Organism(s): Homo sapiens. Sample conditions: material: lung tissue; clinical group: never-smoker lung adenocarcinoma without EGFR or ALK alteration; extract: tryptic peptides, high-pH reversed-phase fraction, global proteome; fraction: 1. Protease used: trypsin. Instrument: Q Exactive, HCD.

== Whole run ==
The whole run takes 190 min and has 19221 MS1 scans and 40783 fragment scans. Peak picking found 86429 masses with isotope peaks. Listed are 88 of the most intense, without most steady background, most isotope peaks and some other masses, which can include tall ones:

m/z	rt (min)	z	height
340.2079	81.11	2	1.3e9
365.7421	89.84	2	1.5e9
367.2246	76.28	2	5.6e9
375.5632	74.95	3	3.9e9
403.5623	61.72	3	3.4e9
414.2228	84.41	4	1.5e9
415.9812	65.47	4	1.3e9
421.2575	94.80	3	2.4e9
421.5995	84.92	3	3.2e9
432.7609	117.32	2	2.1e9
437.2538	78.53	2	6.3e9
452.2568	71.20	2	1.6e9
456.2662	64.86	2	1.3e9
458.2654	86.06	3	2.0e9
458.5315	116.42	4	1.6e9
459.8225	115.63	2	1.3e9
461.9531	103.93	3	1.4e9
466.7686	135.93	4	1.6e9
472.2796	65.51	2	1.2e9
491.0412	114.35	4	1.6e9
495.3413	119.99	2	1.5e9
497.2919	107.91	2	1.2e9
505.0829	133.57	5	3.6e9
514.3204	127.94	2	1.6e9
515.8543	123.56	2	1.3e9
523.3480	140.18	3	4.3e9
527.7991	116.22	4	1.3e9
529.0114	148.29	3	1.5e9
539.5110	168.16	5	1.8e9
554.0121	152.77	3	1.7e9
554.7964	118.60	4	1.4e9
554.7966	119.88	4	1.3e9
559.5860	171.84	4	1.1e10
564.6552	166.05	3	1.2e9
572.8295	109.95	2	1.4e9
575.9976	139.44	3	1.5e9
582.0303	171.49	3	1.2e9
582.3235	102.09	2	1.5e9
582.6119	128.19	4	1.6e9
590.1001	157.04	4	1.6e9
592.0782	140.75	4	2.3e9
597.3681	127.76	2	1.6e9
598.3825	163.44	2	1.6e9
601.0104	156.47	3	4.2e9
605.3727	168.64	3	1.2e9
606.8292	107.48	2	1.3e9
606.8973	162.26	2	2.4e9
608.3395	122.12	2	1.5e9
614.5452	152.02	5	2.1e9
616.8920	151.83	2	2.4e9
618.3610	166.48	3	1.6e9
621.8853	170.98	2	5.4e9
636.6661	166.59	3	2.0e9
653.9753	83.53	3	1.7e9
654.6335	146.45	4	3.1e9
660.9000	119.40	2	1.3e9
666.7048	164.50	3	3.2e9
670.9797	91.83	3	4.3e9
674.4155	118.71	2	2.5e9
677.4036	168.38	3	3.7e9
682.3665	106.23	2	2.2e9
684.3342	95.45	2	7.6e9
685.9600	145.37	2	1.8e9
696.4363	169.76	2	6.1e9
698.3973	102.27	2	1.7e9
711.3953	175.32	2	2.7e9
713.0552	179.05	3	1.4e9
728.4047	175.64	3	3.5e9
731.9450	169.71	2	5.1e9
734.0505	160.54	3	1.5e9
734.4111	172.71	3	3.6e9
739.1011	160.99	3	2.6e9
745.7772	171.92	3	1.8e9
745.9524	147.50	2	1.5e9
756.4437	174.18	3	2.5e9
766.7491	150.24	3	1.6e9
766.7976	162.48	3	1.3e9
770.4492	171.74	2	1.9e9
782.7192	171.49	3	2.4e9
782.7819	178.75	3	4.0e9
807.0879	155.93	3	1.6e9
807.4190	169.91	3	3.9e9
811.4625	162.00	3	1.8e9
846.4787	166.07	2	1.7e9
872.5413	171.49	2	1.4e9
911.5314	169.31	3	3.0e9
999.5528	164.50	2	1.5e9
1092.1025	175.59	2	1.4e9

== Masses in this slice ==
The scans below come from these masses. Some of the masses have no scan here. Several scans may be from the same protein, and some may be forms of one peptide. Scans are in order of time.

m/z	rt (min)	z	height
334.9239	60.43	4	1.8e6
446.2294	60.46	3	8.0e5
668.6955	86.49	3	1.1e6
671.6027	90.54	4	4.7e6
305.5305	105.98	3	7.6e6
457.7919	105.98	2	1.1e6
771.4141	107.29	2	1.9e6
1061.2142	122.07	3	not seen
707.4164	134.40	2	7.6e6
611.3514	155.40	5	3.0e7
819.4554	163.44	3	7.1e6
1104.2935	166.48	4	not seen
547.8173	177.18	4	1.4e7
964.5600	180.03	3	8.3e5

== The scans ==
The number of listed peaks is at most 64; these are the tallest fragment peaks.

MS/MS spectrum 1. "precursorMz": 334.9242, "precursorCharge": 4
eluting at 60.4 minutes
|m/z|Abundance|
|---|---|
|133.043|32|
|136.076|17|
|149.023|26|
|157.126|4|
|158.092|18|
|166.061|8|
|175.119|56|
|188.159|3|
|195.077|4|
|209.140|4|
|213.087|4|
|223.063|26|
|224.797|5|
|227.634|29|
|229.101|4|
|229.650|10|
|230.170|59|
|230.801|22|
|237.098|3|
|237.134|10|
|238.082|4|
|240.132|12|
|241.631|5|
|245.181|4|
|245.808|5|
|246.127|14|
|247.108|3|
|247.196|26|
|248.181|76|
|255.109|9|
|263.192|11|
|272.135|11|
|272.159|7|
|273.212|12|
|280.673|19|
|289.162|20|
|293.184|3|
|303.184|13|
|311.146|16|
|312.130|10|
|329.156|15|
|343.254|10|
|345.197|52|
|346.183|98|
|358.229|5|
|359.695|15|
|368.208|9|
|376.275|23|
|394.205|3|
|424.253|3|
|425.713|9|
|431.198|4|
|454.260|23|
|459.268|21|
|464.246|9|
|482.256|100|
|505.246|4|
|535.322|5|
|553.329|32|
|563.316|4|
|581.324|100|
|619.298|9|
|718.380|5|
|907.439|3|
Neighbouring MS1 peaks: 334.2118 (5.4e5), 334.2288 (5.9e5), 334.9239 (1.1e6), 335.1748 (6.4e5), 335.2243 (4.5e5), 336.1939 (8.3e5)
Assignments: 482.256 is b(2), 581.324 is b(3), 346.183 is y(3), 230.170 is tag ion, 175.119 is y(1), 345.197 is b(1), 133.043 is C(cam) immonium, 553.329 is a(3), 454.260 is a(2), 459.268 is y(4), 289.162 is y(2), 158.092 is y(1)-NH3, 329.156 is y(3)-NH3, 359.695 is b(4)++, 240.132 is b(4)+++, 272.135 is y(2)-NH3, 237.134 is internal HV, 619.298 is y(5), 464.246 is b(2)-H2O, 241.631 is b(2)++, 718.380 is b(4), 209.140 is internal HV-CO, 563.316 is b(3)-H2O
Leading candidate: [+229.1629]-DHVHC[+57.0215]LGNR (0.99)

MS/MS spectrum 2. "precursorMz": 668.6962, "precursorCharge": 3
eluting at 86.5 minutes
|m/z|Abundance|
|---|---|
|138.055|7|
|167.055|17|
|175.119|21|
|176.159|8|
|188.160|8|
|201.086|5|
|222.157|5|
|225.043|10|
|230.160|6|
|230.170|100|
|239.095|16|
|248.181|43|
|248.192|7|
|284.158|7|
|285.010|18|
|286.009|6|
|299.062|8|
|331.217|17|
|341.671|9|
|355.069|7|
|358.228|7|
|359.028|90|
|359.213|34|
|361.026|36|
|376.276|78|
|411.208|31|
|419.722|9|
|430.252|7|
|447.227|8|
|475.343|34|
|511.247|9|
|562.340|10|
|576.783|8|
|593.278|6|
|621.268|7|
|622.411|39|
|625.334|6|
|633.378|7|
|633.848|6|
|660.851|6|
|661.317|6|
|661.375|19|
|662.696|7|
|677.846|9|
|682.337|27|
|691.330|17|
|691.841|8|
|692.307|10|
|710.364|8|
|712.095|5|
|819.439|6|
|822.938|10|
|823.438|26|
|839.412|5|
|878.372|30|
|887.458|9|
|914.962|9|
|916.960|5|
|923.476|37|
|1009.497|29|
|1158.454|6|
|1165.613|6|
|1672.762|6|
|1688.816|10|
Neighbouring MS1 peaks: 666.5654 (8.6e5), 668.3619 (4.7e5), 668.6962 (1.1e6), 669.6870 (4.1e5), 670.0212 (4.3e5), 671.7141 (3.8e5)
Assignments: 230.170 is tag ion, 376.276 is y(1), 622.411 is y(3), 359.213 is b(1), 475.343 is y(2), 411.208 is b(5)-NH3++, 682.337 is b(4), 823.438 is y(12)++ M+1, 661.375 is y(9)++, 331.217 is a(1), 691.330 is b(10)++, 822.938 is y(12)++, 511.247 is b(7)-NH3++, 419.722 is b(5)++, 341.671 is b(4)++, 576.783 is b(8)++, 430.252 is b(2), 284.158 is b(3)++
Leading candidate: [+229.1629]-EAHDRAENTQFVK[+229.1629] picked at isotope +1 (0.99)

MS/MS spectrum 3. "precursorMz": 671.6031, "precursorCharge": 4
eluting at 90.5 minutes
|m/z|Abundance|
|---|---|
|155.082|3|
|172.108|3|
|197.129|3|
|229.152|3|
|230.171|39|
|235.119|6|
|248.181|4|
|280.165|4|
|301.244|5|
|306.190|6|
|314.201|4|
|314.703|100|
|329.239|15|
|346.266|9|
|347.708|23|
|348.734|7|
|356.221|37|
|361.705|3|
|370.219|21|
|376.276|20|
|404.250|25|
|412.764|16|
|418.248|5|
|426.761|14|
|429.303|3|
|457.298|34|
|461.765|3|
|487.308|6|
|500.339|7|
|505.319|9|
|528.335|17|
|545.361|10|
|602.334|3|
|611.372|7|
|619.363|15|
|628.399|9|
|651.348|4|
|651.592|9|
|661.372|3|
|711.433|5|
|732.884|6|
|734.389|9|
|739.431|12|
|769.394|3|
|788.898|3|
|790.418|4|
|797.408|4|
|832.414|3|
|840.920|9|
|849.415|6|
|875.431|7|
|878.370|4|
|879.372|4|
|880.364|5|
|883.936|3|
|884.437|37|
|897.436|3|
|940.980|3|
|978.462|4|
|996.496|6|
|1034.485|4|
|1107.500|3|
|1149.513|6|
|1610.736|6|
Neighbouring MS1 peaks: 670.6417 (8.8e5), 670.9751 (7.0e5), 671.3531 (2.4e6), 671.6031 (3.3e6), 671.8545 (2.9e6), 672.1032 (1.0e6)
Assignments: 230.171 is tag ion, 884.437 is y(11)++, 457.298 is b(2), 376.276 is y(1), 528.335 is b(3), 329.239 is b(1), 619.363 is y(3), 739.431 is b(5)-CH4SO, 734.389 is y(4), 840.920 is y(10)++, 505.319 is y(2), 611.372 is b(4)-CH4SO, 875.431 is y(11)-H2O++, 500.339 is a(3), 996.496 is y(13)-NH3++, 732.884 is y(8)++, 487.308 is y(2)-H2O, 849.415 is y(5), 301.244 is a(1), 797.408 is y(9)++, 978.462 is y(6), 940.980 is y(12)++, 832.414 is y(10)-NH3++, 788.898 is y(9)-NH3++, 661.372 is internal SSEK[+229.1629], 1107.500 is y(7), 602.334 is y(3)-NH3, 429.303 is a(2)
Leading candidate: [+229.1629]-VQAM[+15.9949]QISSEK[+229.1629]EEDDNEK[+229.1629] (0.90)

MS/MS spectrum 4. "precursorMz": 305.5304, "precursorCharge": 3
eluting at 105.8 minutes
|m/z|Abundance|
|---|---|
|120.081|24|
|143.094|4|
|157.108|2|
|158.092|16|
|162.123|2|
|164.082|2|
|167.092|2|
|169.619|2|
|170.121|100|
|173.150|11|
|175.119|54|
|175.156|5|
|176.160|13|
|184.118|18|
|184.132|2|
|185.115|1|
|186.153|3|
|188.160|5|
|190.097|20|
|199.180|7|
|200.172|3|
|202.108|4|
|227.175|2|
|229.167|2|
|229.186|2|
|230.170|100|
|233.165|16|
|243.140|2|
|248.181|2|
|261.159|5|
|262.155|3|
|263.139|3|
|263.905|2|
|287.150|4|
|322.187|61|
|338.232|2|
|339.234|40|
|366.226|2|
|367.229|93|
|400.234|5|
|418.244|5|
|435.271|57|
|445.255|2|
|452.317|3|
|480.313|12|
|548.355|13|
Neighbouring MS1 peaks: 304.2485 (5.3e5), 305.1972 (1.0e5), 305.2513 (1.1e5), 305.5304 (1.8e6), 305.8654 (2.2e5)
Assignments: 322.187 is y(2), 435.271 is y(3), 175.119 is y(1), 120.081 is F immonium, 233.165 is internal LF-CO, 158.092 is y(1)-NH3, 548.355 is y(4), 480.313 is b(5), 199.180 is internal IL-CO, 418.244 is y(3)-NH3, 261.159 is internal LF, 157.108 is y(1)-H2O, 227.175 is internal IL
Leading candidate: GLVPILFR (0.90)

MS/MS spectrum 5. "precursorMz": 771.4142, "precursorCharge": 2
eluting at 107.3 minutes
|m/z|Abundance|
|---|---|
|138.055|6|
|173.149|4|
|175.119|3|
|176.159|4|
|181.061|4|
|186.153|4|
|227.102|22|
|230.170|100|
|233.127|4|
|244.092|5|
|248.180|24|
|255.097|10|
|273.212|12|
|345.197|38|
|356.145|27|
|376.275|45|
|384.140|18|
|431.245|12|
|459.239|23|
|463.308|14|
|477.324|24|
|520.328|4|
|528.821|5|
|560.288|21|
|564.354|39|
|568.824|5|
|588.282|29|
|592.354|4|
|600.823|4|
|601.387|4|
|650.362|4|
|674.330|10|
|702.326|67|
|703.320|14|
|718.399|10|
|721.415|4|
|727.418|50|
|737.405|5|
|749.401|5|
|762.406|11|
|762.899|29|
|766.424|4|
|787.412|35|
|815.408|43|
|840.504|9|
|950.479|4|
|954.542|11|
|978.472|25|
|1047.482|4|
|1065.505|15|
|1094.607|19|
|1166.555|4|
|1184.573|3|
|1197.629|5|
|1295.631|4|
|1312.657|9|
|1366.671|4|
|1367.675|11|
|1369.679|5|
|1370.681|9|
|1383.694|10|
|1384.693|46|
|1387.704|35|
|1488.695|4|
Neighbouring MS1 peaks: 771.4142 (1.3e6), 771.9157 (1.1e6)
Assignments: 230.170 is tag ion, 702.326 is b(4), 727.418 is y(4), 376.275 is y(1), 815.408 is b(5), 564.354 is y(3), 345.197 is b(1), 787.412 is a(5), 588.282 is b(3), 762.899 is parent-NH3++, 978.472 is b(6), 477.324 is y(2), 459.239 is b(2), 560.288 is a(3), 1065.505 is b(7), 431.245 is a(2), 762.406 is parent-H2O++, 954.542 is y(6), 674.330 is a(4), 840.504 is y(5), 1197.629 is y(8), 244.092 is internal NE, 950.479 is a(6), 1166.555 is b(8)
Leading candidate: [+229.1629]-DNENIYSTK[+229.1629] (0.99)

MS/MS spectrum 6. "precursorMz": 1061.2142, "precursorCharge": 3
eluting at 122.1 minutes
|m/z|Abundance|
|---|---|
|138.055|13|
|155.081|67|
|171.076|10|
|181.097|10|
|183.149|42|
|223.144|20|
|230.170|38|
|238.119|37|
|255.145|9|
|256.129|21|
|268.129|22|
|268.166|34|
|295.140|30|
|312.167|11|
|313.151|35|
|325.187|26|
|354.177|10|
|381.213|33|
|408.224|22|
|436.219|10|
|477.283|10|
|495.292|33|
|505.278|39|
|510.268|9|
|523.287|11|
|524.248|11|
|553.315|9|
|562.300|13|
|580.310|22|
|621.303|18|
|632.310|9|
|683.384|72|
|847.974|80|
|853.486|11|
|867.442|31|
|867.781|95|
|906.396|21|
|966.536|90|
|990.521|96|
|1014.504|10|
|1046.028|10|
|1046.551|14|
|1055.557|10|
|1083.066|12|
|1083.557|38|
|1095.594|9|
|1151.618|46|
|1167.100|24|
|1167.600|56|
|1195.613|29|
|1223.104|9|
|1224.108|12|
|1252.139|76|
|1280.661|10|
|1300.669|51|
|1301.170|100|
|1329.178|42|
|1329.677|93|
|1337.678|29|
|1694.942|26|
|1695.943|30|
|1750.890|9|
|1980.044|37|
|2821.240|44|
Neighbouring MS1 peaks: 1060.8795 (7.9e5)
Assignments: none made
Leading candidate: unknown

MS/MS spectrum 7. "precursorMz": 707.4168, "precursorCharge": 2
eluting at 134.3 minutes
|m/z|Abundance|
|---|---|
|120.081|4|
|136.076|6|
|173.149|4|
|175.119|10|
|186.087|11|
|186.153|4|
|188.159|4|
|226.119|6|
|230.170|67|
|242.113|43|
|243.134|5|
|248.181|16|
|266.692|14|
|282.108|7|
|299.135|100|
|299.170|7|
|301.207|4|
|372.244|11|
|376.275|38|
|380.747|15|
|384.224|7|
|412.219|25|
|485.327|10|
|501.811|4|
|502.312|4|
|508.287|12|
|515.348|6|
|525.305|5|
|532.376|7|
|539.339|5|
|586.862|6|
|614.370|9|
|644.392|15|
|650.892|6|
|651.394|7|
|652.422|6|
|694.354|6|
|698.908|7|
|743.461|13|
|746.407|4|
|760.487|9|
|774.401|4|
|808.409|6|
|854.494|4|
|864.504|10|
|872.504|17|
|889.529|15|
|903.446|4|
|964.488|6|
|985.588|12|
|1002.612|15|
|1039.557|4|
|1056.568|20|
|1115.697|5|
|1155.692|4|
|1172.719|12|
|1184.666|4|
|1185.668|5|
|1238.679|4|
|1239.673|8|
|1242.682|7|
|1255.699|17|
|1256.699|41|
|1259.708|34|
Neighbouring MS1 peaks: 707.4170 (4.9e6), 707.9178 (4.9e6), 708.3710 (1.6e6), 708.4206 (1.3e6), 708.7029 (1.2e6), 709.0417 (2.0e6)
Assignments: 299.135 is b(3), 230.170 is tag ion, 242.113 is b(2), 376.275 is y(1), 412.219 is b(4), 872.504 is y(5)-NH3, 889.529 is y(5), 1002.612 is y(6), 644.392 is y(3)-NH3, 743.461 is y(4)-NH3, 1172.719 is y(8), 985.588 is y(6)-NH3, 186.087 is internal QG, 760.487 is y(4), 384.224 is a(4), 651.394 is y(9)++ M+1, 532.376 is y(2), 698.908 is parent-NH3++, 299.170 is internal QGL, 282.108 is b(3)-NH3, 586.862 is y(8)++, 650.892 is y(9)++, 515.348 is y(2)-NH3, 525.305 is b(5), 243.134 is internal IE, 1115.697 is y(7), 502.312 is y(6)++ M+1, 1155.692 is y(8)-NH3, 501.811 is y(6)++
Leading candidate: [+42.0106]-AQGLIEVERK[+229.1629] (0.99)
Likely also present: [+229.1629]-AAIEC[+57.0215]EQPQPDLYK[+229.1629] [z=3] - 372.244 is b(2), 485.327 is b(3), 539.339 is y(2), 614.370 is b(4), 652.422 is y(3), 774.401 is b(5), 864.504 is y(5), 903.446 is b(6)

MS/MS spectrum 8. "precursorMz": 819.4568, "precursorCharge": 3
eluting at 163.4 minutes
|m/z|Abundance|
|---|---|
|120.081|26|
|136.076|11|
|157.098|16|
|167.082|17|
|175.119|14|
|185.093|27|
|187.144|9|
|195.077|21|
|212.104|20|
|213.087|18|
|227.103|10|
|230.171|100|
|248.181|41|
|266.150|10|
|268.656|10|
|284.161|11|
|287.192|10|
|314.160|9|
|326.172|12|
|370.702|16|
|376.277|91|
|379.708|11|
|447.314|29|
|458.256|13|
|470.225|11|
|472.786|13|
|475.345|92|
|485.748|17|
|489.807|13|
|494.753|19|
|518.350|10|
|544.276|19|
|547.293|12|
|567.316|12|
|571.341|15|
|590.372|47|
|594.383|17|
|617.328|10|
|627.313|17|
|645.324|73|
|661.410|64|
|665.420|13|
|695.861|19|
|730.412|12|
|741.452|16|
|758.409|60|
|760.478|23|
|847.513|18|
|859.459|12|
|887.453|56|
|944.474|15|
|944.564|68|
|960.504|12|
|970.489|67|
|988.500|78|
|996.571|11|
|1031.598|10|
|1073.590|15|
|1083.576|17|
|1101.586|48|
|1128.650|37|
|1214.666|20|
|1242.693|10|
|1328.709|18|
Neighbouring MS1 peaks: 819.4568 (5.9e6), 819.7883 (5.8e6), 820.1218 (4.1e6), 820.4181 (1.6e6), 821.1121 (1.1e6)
Assignments: 230.171 is tag ion, 475.345 is y(2), 376.277 is y(1), 988.500 is b(7), 645.324 is b(4), 944.564 is y(7), 970.489 is b(7)-H2O, 661.410 is y(4), 758.409 is b(5), 887.453 is b(6), 1101.586 is b(8), 590.372 is y(3), 1128.650 is y(9), 185.093 is internal PS, 760.478 is y(5), 1214.666 is b(9), 212.104 is internal NP, 544.276 is b(3), 1328.709 is b(10), 847.513 is y(6), 1083.576 is b(8)-H2O, 627.313 is b(4)-H2O, 167.082 is internal PS-H2O, 157.098 is internal PS-CO, 1073.590 is a(8), 472.786 is y(7)++, 730.412 is a(5), 960.504 is a(7), 859.459 is a(6), 284.161 is internal PSV, 470.225 is internal PSVAD, 1031.598 is y(8), 287.192 is b(1), 266.150 is internal PSV-H2O, 617.328 is a(4), 1242.693 is y(10)
Leading candidate: [+229.1629]-GPC[+57.0215]TLETLINPSPSVADVK[+229.1629] (0.99)

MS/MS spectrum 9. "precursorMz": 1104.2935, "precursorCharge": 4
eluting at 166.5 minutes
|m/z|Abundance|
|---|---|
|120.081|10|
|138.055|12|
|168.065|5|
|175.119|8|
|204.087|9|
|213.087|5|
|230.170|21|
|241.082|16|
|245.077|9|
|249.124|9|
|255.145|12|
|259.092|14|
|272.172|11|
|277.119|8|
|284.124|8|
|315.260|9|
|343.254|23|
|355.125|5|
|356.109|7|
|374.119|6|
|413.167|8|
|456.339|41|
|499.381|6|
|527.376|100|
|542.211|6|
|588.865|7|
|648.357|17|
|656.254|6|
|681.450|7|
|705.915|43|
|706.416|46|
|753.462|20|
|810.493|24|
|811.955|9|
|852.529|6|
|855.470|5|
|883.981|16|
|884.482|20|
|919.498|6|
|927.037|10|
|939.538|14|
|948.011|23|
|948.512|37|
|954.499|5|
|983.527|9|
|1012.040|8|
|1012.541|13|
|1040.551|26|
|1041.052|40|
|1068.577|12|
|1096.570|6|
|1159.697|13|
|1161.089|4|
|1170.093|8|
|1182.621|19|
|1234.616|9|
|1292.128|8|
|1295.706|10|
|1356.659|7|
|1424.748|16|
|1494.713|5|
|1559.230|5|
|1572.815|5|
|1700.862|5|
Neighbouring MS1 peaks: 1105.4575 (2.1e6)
Assignments: 527.376 is b(3), 706.416 is y(13)++ M+1, 705.915 is y(13)++, 456.339 is b(2), 1041.052 is y(22)++ M+1, 948.512 is y(19)++ M+1, 1040.551 is y(22)++, 810.493 is b(6), 948.011 is y(19)++, 343.254 is b(1), 230.170 is tag ion, 753.462 is y(7), 884.482 is y(17)++ M+1, 1182.621 is b(9), 883.981 is y(17)++, 1424.748 is b(11), 241.082 is internal EE-H2O, 939.538 is b(7), 259.092 is internal EE, 1012.541 is y(21)++ M+1, 1159.697 is y(11)-NH3, 255.145 is y(2)-NH3, 1068.577 is b(8), 272.172 is y(2), 1295.706 is b(10), 120.081 is F immonium, 315.260 is a(1), 811.955 is y(15)++, 249.124 is internal EF-CO, 983.527 is y(20)++, 245.077 is internal ED, 1012.040 is y(21)++, 284.124 is internal PGE, 175.119 is y(1), 413.167 is internal PGEE, 277.119 is internal EF, 356.109 is internal EED-H2O, 588.865 is y(11)++, 681.450 is b(5), 852.529 is y(8), 656.254 is internal PGEEEN, 542.211 is internal PGEEE, 919.498 is y(18)++, 499.381 is a(3), 374.119 is internal EED, 213.087 is internal PD, 855.470 is y(16)++, 1700.862 is b(13), 1161.089 is y(24)-NH3++
Leading candidate: [+229.1629]-ILAPGEEENLEFEEDEEEGGAGAGSPDSFPARVPGTLLPR picked at isotope +3 (0.99)

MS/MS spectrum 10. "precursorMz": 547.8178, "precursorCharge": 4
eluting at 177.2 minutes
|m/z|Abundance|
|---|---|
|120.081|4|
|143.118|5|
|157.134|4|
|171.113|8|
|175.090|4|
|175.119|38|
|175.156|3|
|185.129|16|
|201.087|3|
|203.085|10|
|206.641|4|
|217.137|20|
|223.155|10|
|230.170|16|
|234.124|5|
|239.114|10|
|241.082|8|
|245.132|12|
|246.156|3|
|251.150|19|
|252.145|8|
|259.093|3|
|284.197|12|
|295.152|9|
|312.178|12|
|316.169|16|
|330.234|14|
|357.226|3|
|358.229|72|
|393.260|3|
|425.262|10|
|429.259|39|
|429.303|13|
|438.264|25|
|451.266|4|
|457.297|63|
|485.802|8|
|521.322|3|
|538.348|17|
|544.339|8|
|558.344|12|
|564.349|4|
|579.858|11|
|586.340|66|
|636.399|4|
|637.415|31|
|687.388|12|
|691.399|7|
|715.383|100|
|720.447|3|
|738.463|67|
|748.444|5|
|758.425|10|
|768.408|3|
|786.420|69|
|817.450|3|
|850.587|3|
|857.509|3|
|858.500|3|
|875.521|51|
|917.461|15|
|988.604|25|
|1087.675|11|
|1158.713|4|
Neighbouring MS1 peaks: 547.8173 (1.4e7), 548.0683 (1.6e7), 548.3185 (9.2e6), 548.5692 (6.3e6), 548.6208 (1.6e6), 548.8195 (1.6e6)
Assignments: 715.383 is b(4), 358.229 is b(1), 786.420 is b(5), 738.463 is y(6), 586.340 is b(3), 457.297 is b(2), 875.521 is y(7), 429.259 is y(7)-H2O++, 175.119 is y(1), 637.415 is y(5), 988.604 is y(8), 438.264 is y(7)++, 217.137 is internal ML-CO, 251.150 is internal LH, 538.348 is y(4), 316.169 is internal AML, 230.170 is tag ion, 185.129 is internal LA, 917.461 is b(6), 330.234 is a(1), 429.303 is a(2), 687.388 is a(4), 312.178 is y(2), 284.197 is internal LAV, 245.132 is internal ML, 558.344 is a(3), 579.858 is y(10)++, 1087.675 is y(9), 758.425 is a(5), 425.262 is y(3), 203.085 is internal AM, 223.155 is internal LH-CO, 239.114 is internal HT, 295.152 is y(2)-NH3, 485.802 is y(8)-H2O++, 544.339 is y(9)++, 171.113 is internal AV, 241.082 is internal EE-H2O, 143.118 is internal AV-CO, 157.134 is internal LA-CO, 1158.713 is y(10), 451.266 is internal VLHT, 175.090 is internal AM-CO, 636.399 is y(11)++, 201.087 is internal EA, 858.500 is y(7)-NH3, 857.509 is y(7)-H2O, 768.408 is b(5)-H2O, 720.447 is y(6)-H2O, 259.093 is internal EE, 521.322 is y(4)-NH3, 817.450 is b(13)-NH3++
Leading candidate: [+229.1629]-QVEEAMLAVLHTVLLHR (0.99)

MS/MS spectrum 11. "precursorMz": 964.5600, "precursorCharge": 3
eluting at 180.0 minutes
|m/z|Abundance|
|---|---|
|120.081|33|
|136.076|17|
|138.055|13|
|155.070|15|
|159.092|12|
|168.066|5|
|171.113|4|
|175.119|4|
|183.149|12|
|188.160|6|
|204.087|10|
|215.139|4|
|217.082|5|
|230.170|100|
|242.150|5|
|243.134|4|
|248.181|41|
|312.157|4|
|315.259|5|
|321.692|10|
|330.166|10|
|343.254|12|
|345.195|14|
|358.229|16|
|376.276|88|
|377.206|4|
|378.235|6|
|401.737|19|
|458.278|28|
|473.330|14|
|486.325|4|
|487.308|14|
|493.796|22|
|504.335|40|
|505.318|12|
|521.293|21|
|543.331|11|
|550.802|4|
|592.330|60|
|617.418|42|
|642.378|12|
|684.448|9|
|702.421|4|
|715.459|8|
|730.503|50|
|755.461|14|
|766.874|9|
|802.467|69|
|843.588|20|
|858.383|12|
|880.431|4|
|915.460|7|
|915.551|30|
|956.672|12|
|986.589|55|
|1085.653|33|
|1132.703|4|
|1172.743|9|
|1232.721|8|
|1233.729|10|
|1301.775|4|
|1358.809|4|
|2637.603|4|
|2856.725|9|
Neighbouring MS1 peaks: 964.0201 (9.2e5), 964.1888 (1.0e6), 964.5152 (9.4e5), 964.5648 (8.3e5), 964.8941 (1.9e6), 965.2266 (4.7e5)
Assignments: 230.170 is tag ion, 376.276 is y(1), 802.467 is b(5), 592.330 is b(3), 986.589 is b(7), 730.503 is y(4), 617.418 is y(3), 504.335 is y(2), 1085.653 is b(8), 120.081 is F immonium, 915.551 is b(6), 521.293 is b(2), 843.588 is y(5), 136.076 is Y immonium, 358.229 is b(1), 487.308 is y(2)-NH3, 956.672 is y(6), 1233.729 is b(9) M+1, 330.166 is internal SEL, 1172.743 is y(8), 1232.721 is b(9), 242.150 is internal LQ, 217.082 is internal SE, 486.325 is y(2)-H2O, 171.113 is internal AV, 312.157 is internal SEL-H2O, 243.134 is internal EL, 215.139 is internal EL-CO
Leading candidate: [+229.1629]-QYAPLLAVFSSQGQSELILLQK[+229.1629] (0.99)

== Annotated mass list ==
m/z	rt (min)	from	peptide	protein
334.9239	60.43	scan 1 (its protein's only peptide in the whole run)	[+229.1629]-DHVHC[+57.0215]LGNR	TM2D3 (rests on one peptide)
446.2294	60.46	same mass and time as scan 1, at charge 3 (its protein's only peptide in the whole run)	[+229.1629]-DHVHC[+57.0215]LGNR	TM2D3 (rests on one peptide)
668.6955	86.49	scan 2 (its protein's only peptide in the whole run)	[+229.1629]-EAHDRAENTQFVK[+229.1629] picked at isotope +1	HMOX2 (rests on one peptide)
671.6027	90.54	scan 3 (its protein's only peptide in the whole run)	[+229.1629]-VQAM[+15.9949]QISSEK[+229.1629]EEDDNEK[+229.1629]	CDV3 (rests on one peptide)
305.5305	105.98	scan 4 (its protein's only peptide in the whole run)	GLVPILFR	SLC25A51 (or a close relative) (rests on one peptide)
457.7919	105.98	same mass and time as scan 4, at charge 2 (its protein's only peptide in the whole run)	GLVPILFR	SLC25A51 (or a close relative) (rests on one peptide)
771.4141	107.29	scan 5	[+229.1629]-DNENIYSTK[+229.1629]	RALGAPA2
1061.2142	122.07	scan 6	not assigned	-
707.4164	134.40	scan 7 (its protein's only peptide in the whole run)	[+42.0106]-AQGLIEVERK[+229.1629]	THTPA (rests on one peptide)
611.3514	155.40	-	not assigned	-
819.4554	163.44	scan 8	[+229.1629]-GPC[+57.0215]TLETLINPSPSVADVK[+229.1629]	RALGAPA2
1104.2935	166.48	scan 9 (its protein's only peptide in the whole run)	[+229.1629]-ILAPGEEENLEFEEDEEEGGAGAGSPDSFPARVPGTLLPR picked at isotope +3	AIDA (rests on one peptide)
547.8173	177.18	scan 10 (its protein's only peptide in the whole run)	[+229.1629]-QVEEAMLAVLHTVLLHR	ATG101 (rests on one peptide)
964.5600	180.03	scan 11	[+229.1629]-QYAPLLAVFSSQGQSELILLQK[+229.1629]	BZW2

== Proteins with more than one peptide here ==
- Scans 5 and 8: 2 peptides of Ral GTPase-activating protein subunit alpha-2 (RALGAPA2, Q2PPJ7). These scans cover residues 167-185 and 285-293 of its 1873 residues.